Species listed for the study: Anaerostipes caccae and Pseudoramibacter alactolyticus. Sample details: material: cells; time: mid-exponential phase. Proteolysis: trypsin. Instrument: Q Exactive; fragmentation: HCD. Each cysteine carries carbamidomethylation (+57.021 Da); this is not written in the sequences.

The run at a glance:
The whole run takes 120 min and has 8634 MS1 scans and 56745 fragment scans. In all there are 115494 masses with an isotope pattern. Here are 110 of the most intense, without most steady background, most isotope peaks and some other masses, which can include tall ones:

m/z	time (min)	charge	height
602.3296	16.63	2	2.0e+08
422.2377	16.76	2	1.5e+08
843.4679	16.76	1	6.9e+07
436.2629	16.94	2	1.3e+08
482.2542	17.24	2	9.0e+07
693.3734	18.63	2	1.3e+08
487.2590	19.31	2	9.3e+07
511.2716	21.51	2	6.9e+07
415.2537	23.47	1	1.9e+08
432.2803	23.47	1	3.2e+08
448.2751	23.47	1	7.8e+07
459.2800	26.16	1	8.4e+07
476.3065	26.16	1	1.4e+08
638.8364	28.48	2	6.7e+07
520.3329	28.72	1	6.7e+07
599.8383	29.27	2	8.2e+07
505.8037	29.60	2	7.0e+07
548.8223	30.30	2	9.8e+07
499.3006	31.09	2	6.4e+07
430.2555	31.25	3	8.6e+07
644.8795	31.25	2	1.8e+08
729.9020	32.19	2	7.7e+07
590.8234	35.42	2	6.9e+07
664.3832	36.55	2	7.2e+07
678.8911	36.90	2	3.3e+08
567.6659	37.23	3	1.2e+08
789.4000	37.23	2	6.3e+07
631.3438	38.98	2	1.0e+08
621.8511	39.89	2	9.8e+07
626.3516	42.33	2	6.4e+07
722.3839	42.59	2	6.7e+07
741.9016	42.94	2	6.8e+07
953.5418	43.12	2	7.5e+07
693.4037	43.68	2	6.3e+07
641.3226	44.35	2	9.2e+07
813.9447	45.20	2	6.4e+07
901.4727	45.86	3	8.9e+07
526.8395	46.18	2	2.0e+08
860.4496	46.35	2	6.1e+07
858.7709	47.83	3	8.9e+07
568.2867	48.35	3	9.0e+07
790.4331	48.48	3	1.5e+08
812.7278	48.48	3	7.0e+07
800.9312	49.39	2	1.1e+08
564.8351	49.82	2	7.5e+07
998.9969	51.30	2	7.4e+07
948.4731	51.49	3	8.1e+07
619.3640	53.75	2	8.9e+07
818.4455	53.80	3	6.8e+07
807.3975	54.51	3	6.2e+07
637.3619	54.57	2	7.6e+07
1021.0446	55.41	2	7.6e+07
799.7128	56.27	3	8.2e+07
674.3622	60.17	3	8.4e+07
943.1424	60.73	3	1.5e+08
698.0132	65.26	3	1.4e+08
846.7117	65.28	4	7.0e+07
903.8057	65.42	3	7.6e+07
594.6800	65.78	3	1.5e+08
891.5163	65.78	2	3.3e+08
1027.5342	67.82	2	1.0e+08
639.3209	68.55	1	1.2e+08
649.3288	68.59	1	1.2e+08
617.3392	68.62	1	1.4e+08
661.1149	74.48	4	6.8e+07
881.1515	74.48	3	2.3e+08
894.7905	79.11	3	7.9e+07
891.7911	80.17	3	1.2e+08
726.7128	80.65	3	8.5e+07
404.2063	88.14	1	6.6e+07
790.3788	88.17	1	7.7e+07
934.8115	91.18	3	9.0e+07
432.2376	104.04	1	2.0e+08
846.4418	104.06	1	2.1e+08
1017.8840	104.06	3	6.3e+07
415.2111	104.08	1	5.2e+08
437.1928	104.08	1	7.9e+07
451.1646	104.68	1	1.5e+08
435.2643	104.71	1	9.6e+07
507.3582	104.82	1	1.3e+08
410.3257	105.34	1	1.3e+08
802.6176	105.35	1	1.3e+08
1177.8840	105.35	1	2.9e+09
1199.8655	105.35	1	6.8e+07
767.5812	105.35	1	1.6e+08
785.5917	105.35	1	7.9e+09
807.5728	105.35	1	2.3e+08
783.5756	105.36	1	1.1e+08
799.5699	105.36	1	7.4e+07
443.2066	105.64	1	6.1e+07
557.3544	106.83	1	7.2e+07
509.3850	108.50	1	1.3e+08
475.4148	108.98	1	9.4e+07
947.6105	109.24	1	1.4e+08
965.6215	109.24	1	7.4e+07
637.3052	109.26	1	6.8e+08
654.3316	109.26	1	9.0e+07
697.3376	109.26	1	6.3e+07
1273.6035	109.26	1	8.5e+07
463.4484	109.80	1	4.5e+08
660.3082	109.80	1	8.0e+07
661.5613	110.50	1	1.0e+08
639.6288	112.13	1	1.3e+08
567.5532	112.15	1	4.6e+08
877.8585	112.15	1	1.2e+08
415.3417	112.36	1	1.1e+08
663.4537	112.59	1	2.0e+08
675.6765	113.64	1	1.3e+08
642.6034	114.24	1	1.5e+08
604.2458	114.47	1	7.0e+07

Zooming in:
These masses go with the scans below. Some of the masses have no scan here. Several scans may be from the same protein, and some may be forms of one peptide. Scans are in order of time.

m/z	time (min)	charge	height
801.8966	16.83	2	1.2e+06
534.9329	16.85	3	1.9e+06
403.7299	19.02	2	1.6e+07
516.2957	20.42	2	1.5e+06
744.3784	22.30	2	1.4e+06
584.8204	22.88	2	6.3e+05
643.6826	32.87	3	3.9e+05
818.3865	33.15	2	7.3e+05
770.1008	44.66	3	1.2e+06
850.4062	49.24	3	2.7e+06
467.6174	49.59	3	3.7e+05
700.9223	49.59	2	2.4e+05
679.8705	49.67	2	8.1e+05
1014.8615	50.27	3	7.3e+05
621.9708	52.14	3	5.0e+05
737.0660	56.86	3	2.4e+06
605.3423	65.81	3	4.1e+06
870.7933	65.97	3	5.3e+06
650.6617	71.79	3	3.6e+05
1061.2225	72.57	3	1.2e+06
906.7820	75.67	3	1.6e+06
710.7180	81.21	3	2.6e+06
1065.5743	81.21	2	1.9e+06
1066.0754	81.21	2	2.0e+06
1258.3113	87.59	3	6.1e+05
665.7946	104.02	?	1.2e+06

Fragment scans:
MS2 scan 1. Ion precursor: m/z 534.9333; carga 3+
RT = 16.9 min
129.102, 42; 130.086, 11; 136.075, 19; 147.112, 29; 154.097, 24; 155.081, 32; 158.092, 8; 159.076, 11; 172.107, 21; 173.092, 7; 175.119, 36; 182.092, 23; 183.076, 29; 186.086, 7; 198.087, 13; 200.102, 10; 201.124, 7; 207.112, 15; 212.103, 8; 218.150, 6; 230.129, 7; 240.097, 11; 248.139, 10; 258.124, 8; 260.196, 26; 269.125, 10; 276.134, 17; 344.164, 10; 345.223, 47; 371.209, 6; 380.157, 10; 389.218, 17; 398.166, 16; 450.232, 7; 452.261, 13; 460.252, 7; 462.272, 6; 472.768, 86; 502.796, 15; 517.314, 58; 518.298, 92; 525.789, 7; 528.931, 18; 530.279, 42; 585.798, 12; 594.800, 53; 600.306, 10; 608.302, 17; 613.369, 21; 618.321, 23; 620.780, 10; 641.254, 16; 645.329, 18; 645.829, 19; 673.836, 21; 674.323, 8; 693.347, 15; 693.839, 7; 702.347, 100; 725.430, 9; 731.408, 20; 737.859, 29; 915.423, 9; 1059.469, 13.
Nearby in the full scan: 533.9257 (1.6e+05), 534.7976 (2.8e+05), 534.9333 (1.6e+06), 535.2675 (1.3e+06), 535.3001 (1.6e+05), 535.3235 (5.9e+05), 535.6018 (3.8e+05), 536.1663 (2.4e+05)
Peak assignments:
- y1, 175.119
- y3, 345.223
- y4, 460.252
- y6, 618.321
- y7, 731.408
- y9++, 472.768
- y10++, 530.279
- y11++, 594.800
- y12++, 645.329
- y13++, 673.836
- y14++, 702.347
- y15++, 737.859
- b2, 200.102
- y1-NH3, 158.092
- y6-H2O, 600.306
- y11-H2O++, 585.798
- y14-H2O++, 693.347
- y14-NH3++, 693.839
- b2-H2O, 182.092
- b2-NH3, 183.076
- b3-NH3, 240.097
- b5-NH3, 398.166
- b7-H2O, 641.254
- b13-H2O++, 620.780
- a2, 172.107
- precursor-H2O+++, 528.931
- GT internal, 159.076
- AGG internal, 186.086
- y12++ isotope, 645.829
First choice: QAGGTEDGRLGTDAVR - high

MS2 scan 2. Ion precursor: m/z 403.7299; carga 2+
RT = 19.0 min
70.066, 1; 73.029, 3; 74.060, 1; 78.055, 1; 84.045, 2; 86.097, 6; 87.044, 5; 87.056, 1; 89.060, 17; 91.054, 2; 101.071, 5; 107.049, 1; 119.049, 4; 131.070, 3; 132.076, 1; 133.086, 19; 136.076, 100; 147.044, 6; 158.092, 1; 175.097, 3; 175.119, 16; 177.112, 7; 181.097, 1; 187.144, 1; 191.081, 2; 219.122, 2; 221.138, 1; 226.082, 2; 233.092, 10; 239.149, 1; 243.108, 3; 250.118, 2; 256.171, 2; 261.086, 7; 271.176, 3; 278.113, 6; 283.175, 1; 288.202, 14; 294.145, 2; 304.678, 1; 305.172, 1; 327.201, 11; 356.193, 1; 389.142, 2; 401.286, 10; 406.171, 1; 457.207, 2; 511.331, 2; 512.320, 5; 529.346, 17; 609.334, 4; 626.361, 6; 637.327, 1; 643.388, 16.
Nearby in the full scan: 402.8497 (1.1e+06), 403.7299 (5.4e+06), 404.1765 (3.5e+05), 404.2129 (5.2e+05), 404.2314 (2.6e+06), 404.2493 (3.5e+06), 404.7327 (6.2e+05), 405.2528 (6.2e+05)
Peak assignments: no ion series assigned
First choice: unknown

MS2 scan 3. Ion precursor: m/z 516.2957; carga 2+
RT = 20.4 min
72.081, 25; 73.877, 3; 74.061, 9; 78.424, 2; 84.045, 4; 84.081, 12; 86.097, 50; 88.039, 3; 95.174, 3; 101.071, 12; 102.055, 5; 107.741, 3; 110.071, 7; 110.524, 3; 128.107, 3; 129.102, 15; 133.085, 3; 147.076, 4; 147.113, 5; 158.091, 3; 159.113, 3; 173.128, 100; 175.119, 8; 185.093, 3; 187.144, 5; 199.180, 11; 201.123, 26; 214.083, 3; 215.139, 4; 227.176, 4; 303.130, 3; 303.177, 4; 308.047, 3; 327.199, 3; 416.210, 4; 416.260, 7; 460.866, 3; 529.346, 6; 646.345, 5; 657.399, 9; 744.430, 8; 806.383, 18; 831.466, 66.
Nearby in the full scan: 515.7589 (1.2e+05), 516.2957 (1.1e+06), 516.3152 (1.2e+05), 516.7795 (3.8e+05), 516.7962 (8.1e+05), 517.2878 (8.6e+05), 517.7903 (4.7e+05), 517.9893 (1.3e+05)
Peak assignments:
- y1, 175.119
- y3, 303.177
- y4, 416.260
- y5, 529.346
- y7, 657.399
- y8, 744.430
- y9, 831.466
- b2, 201.123
- y1-NH3, 158.091
- a1, 74.061
- a2, 173.128
- LI-CO internal, 199.180
- LI internal, 227.176
- SSGA internal, 303.130
- Imm-V, 72.081
- Imm-L/I, 86.097
First choice: TVSSGALIGAR - high

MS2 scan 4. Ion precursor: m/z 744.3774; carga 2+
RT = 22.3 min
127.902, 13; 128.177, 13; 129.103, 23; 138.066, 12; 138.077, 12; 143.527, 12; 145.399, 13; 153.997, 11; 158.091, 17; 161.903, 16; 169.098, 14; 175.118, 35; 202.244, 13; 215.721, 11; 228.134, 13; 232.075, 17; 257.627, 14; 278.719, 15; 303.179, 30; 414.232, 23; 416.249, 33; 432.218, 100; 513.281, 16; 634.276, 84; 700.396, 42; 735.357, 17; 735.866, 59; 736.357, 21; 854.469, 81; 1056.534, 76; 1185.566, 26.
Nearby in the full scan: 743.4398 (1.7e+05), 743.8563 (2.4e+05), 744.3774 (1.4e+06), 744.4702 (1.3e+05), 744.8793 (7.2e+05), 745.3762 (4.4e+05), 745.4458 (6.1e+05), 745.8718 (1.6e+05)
Peak assignments: no ion series assigned
First choice: unknown

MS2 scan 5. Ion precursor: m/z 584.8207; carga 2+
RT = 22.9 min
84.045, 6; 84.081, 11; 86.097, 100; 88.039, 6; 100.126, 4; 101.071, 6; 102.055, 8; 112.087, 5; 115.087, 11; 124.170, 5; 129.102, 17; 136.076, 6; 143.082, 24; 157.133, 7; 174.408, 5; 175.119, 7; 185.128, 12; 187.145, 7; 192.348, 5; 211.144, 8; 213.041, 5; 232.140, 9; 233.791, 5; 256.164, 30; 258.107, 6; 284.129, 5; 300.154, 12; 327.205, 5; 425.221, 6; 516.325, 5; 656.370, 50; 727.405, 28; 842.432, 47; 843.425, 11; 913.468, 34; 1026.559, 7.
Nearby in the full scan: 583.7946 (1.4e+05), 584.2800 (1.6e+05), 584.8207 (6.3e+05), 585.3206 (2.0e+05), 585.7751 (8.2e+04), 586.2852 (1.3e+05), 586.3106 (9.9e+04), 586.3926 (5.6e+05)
Peak assignments:
- y1, 175.119
- y2, 232.140
- y6, 656.370
- y7, 727.405
- y8, 842.432
- y9, 913.468
- y10, 1026.559
- b2, 143.082
- b3, 256.164
- b4, 327.205
- a2, 115.087
- AL-CO internal, 157.133
- AL internal, 185.128
- ADA internal, 258.107
- LAD internal, 300.154
- Imm-E-H2O, 84.045
- Imm-L/I, 86.097
- Imm-D, 88.039
- Imm-E, 102.055
- Imm-R-NH3, 112.087
First choice: AALADAPVVEGR - high

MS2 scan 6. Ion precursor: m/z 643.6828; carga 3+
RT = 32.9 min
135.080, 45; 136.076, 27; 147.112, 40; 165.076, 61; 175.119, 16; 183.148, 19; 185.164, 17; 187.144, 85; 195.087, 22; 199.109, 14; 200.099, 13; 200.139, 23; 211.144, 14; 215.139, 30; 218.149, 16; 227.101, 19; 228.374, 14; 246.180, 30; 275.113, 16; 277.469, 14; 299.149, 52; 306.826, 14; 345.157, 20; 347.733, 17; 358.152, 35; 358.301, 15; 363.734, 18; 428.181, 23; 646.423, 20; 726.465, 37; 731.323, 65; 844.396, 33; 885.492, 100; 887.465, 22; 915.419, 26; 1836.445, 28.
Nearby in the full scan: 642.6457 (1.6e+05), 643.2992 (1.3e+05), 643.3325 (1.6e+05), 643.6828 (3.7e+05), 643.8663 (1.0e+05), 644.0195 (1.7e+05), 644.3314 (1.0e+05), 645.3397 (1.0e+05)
Peak assignments:
- y1, 147.112
- y2, 246.180
- y8, 885.492
- b2, 195.087
- b3, 358.152
- b6, 731.323
- b7, 844.396
- b8, 915.419
- y16-NH3++, 887.465
- Imm-Y, 136.076
First choice: HGYPFEIAKPENSVIVK isolated at M+1 - high

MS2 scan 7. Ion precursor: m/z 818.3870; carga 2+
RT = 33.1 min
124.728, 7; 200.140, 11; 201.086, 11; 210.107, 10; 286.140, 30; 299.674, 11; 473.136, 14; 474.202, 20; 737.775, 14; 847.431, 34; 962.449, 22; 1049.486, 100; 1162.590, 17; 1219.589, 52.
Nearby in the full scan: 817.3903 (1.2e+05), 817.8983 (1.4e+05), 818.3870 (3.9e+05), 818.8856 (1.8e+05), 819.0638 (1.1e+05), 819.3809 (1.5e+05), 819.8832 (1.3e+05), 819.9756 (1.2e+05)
Peak assignments:
- y8, 847.431
- y9, 962.449
- y10, 1049.486
- y12, 1219.589
- b3, 286.140
- b5, 474.202
First choice: GDIMGISDGDIQTTGR - fairly high

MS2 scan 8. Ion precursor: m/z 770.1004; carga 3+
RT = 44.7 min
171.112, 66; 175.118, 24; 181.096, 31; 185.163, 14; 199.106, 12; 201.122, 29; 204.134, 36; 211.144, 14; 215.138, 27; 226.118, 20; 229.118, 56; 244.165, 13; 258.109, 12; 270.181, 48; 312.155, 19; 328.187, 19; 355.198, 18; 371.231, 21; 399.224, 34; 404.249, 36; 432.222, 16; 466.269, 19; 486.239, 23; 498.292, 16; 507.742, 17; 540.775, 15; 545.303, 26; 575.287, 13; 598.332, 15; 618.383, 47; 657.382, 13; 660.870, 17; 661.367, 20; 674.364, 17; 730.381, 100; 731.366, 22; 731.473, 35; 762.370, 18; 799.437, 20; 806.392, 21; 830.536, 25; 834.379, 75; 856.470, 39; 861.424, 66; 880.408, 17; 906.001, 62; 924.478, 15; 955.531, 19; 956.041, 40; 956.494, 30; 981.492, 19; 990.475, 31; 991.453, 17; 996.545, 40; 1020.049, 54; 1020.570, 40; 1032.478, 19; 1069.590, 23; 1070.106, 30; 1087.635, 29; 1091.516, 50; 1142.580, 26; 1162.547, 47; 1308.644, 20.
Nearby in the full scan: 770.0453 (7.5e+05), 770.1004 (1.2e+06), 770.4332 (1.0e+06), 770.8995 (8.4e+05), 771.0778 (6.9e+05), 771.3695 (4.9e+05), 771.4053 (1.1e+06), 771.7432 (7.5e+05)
Peak assignments: no ion series assigned
First choice: no confident match

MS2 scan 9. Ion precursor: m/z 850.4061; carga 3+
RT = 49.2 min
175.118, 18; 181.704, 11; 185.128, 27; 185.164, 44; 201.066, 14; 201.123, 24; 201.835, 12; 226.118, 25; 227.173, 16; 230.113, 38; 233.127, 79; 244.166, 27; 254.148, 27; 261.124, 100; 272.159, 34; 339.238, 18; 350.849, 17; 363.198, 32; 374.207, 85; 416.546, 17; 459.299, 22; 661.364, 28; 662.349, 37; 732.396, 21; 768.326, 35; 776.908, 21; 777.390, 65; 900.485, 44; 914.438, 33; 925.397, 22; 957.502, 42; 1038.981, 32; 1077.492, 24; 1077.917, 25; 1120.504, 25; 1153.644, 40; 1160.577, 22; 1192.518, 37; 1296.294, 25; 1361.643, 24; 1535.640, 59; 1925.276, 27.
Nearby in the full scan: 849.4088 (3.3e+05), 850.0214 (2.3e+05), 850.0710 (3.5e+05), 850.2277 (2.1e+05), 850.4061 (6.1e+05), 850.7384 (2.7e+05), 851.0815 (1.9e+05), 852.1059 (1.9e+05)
Peak assignments:
- y1, 175.118
- y3, 363.198
- y6, 662.349
- y8, 914.438
- y9, 1077.492
- y10, 1192.518
- y13, 1535.640
- y13++, 768.326
- y16++, 925.397
- a2, 185.164
- PYL internal, 374.207
First choice: LVPYLLAENPDMDYHDALDTSR isolated at M+1 - fairly high

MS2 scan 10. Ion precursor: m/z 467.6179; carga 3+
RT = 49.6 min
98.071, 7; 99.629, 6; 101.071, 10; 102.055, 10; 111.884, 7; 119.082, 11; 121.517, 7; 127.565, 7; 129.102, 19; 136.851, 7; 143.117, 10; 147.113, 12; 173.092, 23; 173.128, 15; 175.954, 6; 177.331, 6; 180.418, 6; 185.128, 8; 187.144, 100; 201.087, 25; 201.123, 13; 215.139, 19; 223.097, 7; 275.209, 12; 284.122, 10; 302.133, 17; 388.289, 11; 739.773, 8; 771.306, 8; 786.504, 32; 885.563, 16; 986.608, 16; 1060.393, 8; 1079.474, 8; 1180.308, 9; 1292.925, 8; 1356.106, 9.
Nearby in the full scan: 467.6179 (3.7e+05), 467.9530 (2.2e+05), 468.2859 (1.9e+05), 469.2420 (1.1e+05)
Peak assignments:
- y1, 147.113
- y2, 275.209
- y3, 388.289
- y7, 786.504
- y8, 885.563
- y9, 986.608
- b2, 215.139
- y1-H2O, 129.102
- a2, 187.144
- AE-CO internal, 173.092
- TV-CO internal, 173.128
- LA internal, 185.128
- AE internal, 201.087
- TV internal, 201.123
- AET-H2O internal, 284.122
- AET internal, 302.133
- Imm-E, 102.055
First choice: TLAETVGDLLLKK - high

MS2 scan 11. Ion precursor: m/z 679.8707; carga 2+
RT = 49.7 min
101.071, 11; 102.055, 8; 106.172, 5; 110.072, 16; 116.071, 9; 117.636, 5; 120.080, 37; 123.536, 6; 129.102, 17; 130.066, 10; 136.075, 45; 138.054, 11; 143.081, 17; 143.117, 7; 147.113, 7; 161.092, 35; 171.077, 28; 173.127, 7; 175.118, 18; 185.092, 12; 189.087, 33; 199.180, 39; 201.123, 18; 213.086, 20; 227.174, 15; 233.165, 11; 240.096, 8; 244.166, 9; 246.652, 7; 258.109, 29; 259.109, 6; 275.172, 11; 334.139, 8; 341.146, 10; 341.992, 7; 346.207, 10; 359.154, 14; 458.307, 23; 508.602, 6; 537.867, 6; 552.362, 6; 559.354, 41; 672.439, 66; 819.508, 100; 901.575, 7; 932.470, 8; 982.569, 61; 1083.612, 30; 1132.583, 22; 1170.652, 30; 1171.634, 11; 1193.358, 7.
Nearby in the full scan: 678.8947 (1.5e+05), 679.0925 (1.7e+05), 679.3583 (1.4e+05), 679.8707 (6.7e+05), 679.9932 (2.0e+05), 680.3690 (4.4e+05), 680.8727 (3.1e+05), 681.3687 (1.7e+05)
Peak assignments:
- y1, 175.118
- y4, 458.307
- y5, 559.354
- y6, 672.439
- y7, 819.508
- y8, 982.569
- y9, 1083.612
- y10, 1170.652
- b2, 189.087
- b2-H2O, 171.077
- b3-H2O, 258.109
- b4-H2O, 359.154
- a2, 161.092
- IL-CO internal, 199.180
- IL internal, 227.174
- Imm-F, 120.080
- Imm-Y, 136.075
First choice: TSSTYFLTGILR - high

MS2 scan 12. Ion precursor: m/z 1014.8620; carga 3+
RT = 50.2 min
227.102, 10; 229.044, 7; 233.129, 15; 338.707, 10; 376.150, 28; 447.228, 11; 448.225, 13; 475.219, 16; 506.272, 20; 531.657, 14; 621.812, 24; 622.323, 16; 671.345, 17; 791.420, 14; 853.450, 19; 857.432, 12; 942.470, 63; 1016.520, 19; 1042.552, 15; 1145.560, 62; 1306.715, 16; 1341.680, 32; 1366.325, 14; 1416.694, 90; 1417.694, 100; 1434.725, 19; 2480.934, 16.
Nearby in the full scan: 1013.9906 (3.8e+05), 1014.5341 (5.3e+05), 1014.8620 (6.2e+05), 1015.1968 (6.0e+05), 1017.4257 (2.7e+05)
Peak assignments:
- y8, 942.470
- y12, 1416.694
- b7, 853.450
- b8, 1016.520
- b9, 1145.560
- b10++, 621.812
- b11, 1341.680
- b11++, 671.345
- EP internal, 227.102
- PYD internal, 376.150
- VPYD internal, 475.219
- y12 isotope, 1417.694
First choice: LVFIHENYEPVLAVPYDVPVQGYHNK isolated at M+2 - fairly high

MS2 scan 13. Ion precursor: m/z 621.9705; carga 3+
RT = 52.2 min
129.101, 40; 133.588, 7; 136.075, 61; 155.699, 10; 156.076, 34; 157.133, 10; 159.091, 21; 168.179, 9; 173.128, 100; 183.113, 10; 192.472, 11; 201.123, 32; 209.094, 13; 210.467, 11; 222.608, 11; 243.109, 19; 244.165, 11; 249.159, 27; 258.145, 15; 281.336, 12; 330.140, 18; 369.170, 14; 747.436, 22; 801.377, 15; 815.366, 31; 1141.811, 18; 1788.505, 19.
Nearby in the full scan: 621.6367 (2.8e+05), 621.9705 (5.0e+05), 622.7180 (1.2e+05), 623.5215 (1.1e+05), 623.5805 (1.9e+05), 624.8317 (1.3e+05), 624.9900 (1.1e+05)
Peak assignments:
- y1, 156.076
- y2, 243.109
- y3, 330.140
- y7, 815.366
- b2, 201.123
- b2-H2O, 183.113
- a2, 173.128
- a3, 244.165
- KE internal, 258.145
- Imm-Y, 136.075
- Imm-W, 159.091
First choice: SIADYQKEIWDIASSH isolated at M+1 - fairly high

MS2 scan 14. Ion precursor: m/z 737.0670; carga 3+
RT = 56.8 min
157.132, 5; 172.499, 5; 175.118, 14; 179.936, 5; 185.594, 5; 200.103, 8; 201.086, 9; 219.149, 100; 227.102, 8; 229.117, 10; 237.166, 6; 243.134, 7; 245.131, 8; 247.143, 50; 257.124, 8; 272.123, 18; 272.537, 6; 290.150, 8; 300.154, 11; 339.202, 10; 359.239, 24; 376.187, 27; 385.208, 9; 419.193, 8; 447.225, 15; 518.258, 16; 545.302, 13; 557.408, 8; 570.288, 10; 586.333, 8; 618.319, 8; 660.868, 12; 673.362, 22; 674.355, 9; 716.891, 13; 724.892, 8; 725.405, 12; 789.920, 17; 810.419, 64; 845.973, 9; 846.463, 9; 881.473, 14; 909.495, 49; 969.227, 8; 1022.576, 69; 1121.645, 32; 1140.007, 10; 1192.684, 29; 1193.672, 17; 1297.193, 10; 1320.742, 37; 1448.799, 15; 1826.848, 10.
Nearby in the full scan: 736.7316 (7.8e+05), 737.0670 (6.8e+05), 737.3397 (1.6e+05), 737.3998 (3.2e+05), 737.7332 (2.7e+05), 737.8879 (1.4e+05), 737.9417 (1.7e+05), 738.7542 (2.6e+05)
Peak assignments:
- y1, 175.118
- y3, 359.239
- y5, 545.302
- y6, 673.362
- y7, 810.419
- y8, 909.495
- y9, 1022.576
- y10, 1121.645
- y11, 1192.684
- y13, 1320.742
- y13++, 660.868
- y14, 1448.799
- y14++, 724.892
- y16++, 845.973
- y17++, 881.473
- b2, 247.143
- b3, 376.187
- b4, 447.225
- b5, 518.258
- a2, 219.149
- QA internal, 200.103
- EA internal, 201.086
- VE internal, 229.117
- IE internal, 243.134
- QGA internal, 257.124
- EAA internal, 272.123
- VEA internal, 300.154
- EAAI internal, 385.208
First choice: FVEAAIEQGAAVIVHQADLAR isolated at M+1 - high

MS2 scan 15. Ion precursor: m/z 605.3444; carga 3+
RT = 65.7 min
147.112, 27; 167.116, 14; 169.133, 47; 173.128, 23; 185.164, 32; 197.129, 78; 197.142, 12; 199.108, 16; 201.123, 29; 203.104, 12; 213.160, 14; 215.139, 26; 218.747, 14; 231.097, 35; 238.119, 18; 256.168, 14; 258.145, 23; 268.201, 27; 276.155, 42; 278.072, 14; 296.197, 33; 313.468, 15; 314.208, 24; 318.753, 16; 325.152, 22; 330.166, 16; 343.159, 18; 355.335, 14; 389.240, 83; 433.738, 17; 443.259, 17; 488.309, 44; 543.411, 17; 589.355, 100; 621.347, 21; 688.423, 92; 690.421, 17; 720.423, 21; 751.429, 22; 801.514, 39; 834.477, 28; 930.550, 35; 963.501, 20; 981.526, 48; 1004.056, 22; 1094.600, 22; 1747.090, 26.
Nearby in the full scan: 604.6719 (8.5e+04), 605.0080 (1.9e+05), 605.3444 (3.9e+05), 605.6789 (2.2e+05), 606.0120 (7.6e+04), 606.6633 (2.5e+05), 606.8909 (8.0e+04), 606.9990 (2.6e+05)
Peak assignments: no ion series assigned
First choice: unknown

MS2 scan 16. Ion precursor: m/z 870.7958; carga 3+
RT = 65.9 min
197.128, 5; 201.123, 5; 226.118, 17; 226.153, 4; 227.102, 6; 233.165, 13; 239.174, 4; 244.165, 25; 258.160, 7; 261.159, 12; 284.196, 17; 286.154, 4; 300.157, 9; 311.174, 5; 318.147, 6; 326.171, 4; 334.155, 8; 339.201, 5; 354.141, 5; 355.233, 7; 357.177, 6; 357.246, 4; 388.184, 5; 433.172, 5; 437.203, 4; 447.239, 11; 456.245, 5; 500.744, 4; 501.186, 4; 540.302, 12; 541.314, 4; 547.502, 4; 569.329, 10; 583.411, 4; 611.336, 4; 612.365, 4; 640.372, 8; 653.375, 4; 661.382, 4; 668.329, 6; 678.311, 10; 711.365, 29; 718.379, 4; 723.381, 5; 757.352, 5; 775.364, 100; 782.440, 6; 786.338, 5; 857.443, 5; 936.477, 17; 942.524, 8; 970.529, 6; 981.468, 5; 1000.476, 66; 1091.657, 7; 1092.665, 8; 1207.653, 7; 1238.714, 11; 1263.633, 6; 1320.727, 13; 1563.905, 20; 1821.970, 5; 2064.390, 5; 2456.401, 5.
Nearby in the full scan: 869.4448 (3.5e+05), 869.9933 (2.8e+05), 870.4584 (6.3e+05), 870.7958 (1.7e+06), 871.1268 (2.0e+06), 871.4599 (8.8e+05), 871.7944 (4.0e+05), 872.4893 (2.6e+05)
Peak assignments:
- y2, 244.165
- y3, 357.246
- y5, 583.411
- y10, 1091.657
- y11, 1238.714
- y14, 1563.905
- y14++, 782.440
- b2, 261.159
- b3, 447.239
- y2-H2O, 226.153
- a2, 233.165
- y10 isotope, 1092.665
First choice: IFWVEQNEPEVFAQTAHILLPK isolated at M+1 - medium; IFWVEQN[Deamidated]EPEVFAQTAHILLPK - very low; IFWVEQ[Deamidated]NEPEVFAQTAHILLPK - very low
Either deamidation, or the instrument picked a heavier isotope.

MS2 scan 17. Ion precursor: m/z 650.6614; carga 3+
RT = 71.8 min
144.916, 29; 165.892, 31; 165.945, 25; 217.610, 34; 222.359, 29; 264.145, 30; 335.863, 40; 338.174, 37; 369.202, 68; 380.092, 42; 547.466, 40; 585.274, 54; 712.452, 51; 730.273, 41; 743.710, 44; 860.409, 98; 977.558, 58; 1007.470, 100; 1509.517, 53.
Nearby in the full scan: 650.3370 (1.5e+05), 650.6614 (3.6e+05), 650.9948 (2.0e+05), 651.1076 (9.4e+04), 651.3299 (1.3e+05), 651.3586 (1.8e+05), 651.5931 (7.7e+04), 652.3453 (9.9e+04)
Peak assignments:
- y3, 369.202
- y5, 585.274
- y8, 860.409
- y9, 1007.470
First choice: VGPGAMFVAIFGFATDGHR - low

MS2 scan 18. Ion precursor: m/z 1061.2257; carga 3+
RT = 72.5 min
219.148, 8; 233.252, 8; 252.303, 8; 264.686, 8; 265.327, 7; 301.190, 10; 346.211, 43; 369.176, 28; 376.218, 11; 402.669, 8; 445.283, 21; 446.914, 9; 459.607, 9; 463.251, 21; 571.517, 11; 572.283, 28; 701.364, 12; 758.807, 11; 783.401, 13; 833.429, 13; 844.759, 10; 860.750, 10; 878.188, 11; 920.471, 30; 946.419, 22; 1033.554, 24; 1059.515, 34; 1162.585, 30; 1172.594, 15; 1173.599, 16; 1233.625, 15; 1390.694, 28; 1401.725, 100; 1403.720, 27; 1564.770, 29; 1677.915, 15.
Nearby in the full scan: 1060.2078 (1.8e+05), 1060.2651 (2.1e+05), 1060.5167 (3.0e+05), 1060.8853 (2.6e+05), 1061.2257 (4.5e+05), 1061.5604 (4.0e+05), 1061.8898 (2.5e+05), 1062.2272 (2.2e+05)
Peak assignments:
- y4, 376.218
- y5, 463.251
- y8, 833.429
- y9, 920.471
- y10, 1033.554
- y11, 1162.585
- y12, 1233.625
- y14, 1401.725
- y14++, 701.364
- y15, 1564.770
- b3, 346.211
- b4, 445.283
- b13, 1390.694
- b11-H2O, 1172.594
- b11-NH3, 1173.599
- PAAE internal, 369.176
- PNFNV internal, 572.283
First choice: VVFVPNFNVSSAEIIYPAAEISEQISTAGK isolated at M+1 - fairly high

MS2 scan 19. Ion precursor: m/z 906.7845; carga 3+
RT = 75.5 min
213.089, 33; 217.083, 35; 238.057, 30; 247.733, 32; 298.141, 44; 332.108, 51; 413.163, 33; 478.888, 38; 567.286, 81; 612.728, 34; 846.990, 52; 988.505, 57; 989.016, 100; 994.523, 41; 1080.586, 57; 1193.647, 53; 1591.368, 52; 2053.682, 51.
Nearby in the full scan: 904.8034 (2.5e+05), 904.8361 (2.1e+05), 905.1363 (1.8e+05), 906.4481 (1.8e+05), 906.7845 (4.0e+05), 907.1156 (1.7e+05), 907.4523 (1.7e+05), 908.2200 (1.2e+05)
Peak assignments:
- y4, 567.286
- y17++, 988.505
- b2, 217.083
- b3, 332.108
- PEA internal, 298.141
- DPEA internal, 413.163
First choice: SEDPEAILDDIEAAVRPITDQYTR isolated at M+1 - low

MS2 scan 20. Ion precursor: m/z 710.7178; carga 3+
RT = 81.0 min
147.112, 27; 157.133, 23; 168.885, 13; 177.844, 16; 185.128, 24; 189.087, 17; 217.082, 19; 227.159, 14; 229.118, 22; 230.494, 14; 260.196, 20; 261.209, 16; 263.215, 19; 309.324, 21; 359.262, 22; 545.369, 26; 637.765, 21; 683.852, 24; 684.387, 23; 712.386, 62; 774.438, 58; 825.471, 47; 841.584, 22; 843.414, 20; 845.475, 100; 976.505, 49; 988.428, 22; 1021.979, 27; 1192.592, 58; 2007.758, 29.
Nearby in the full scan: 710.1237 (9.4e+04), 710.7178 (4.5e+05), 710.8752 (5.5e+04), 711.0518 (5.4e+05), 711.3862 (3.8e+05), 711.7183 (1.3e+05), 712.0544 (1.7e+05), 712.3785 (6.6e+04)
Peak assignments:
- y1, 147.112
- y2, 260.196
- y3, 359.262
- y5, 545.369
- y7, 774.438
- y8, 845.475
- y9, 976.505
- y11, 1192.592
- b2, 185.128
- b7, 712.386
- b8, 825.471
- a2, 157.133
- a7, 684.387
- SE-CO internal, 189.087
- SE internal, 217.082
- VE internal, 229.118
First choice: LAEGIVELISEMANDSVVIK - high

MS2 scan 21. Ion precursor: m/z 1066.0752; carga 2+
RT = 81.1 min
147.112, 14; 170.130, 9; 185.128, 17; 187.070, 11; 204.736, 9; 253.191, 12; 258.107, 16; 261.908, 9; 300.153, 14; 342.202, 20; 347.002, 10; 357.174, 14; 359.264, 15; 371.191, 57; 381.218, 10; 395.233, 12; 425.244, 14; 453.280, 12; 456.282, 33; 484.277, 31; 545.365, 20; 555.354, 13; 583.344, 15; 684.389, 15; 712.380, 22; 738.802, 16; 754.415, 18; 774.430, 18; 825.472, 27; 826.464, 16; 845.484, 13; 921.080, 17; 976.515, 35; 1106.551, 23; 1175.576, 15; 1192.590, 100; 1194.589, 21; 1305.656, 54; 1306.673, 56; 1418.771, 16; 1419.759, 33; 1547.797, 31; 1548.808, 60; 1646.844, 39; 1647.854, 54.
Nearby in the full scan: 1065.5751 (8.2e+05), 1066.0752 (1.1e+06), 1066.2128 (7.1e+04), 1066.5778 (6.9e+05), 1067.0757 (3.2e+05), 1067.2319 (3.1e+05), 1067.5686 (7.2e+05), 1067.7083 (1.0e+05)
Peak assignments:
- y1, 147.112
- y3, 359.264
- y5, 545.365
- y7, 774.430
- y8, 845.484
- y9, 976.515
- y11, 1192.590
- y12, 1305.656
- y13, 1418.771
- y14, 1547.797
- y15, 1646.844
- b2, 185.128
- b4, 371.191
- b5, 484.277
- b6, 583.344
- b7, 712.380
- b8, 825.472
- y11-NH3, 1175.576
- a5, 456.282
- a7, 684.389
- EG internal, 187.070
- AEG internal, 258.107
- EGI internal, 300.153
- IVE internal, 342.202
- y14 isotope, 1548.808
- y15 isotope, 1647.854
First choice: LAEGIVELISEMANDSVVIK isolated at M+1 - high

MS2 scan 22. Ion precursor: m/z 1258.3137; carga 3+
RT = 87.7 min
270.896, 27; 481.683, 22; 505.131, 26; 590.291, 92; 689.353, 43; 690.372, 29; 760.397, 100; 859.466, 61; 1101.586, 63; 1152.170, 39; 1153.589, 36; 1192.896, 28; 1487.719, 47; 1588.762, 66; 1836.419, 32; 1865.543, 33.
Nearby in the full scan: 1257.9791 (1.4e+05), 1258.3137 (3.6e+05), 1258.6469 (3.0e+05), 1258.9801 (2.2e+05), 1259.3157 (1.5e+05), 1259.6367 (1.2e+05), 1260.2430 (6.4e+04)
Peak assignments:
- y5, 590.291
- y6, 689.353
- y7, 760.397
- y8, 859.466
- y10, 1101.586
- y14, 1487.719
- y15, 1588.762
- b10, 1153.589
First choice: VQIVDCPIVEGAFTGVVQASLTEDAAEIVAVSEQAR isolated at M+1 - low

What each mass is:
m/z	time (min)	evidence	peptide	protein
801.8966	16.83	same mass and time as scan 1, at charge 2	QAGGTEDGRLGTDAVR	phosphoenolpyruvate--glycerone phosphotransferase (E6MH53)
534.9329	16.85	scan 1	QAGGTEDGRLGTDAVR	phosphoenolpyruvate--glycerone phosphotransferase (E6MH53)
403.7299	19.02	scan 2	unknown	-
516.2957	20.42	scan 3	TVSSGALIGAR	DAK2 domain fusion protein YloV (E6MJ99)
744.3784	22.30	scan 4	unknown	-
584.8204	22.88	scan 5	AALADAPVVEGR	murE
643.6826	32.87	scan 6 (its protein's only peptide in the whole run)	HGYPFEIAKPENSVIVK isolated at M+1	glgP (rests on one peptide)
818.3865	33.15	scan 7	GDIMGISDGDIQTTGR	DAK2 domain fusion protein YloV (E6MJ99)
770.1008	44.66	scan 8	unknown	-
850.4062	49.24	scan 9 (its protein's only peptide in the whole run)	LVPYLLAENPDMDYHDALDTSR isolated at M+1	DUF975 family protein (E6MDQ3) (rests on one peptide)
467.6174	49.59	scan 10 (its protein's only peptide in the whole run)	TLAETVGDLLLKK	cinA (rests on one peptide)
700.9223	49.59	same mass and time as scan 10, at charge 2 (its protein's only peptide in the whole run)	TLAETVGDLLLKK	cinA (rests on one peptide)
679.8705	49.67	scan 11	TSSTYFLTGILR	murE
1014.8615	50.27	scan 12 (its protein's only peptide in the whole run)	LVFIHENYEPVLAVPYDVPVQGYHNK isolated at M+2	glgP (rests on one peptide)
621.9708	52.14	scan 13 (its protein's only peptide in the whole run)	SIADYQKEIWDIASSH isolated at M+1	glgP (rests on one peptide)
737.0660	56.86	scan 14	FVEAAIEQGAAVIVHQADLAR isolated at M+1	murE
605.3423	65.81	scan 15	unknown	-
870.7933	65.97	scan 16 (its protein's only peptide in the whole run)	IFWVEQNEPEVFAQTAHILLPK isolated at M+1 (uncertain)	xylB (rests on one peptide)
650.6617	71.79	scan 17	VGPGAMFVAIFGFATDGHR (uncertain)	murE, if the peptide is right
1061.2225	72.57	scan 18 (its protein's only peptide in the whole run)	VVFVPNFNVSSAEIIYPAAEISEQISTAGK isolated at M+1	glgP (rests on one peptide)
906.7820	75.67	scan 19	SEDPEAILDDIEAAVRPITDQYTR isolated at M+1 (uncertain)	murE, if the peptide is right
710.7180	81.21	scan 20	LAEGIVELISEMANDSVVIK	phosphoenolpyruvate--glycerone phosphotransferase (E6MH53)
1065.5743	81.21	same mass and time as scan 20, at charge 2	LAEGIVELISEMANDSVVIK	phosphoenolpyruvate--glycerone phosphotransferase (E6MH53)
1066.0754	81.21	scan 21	LAEGIVELISEMANDSVVIK isolated at M+1	phosphoenolpyruvate--glycerone phosphotransferase (E6MH53)
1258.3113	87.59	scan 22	VQIVDCPIVEGAFTGVVQASLTEDAAEIVAVSEQAR isolated at M+1 (uncertain)	phosphoenolpyruvate--glycerone phosphotransferase (E6MH53), if the peptide is right
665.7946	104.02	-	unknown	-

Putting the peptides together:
- Scans 1, 20 and 21: 2 peptides of phosphoenolpyruvate--glycerone phosphotransferase (HMP0721_1338, E6MH53). These scans cover residues 14-49 of its 133 residues. Scan 22 may belong here too.
- Scans 3 and 7: 2 peptides of DAK2 domain fusion protein YloV (HMP0721_2084, E6MJ99). These scans cover residues 71-81 and 460-475 of its 542 residues.
- Scans 5, 11 and 14: 3 peptides of UDP-N-acetylmuramyl-tripeptide synthetase (murE, E6MGL1). These scans cover residues 78-98, 142-153 and 351-362 of its 519 residues. Scans 17 and 19 may belong here too.
- Scans 6, 12, 13 and 18: 4 peptides of Alpha-1,4 glucan phosphorylase (glgP, E6MEA5). These scans cover residues 177-193, 207-232, 630-659 and 803-818 of its 818 residues.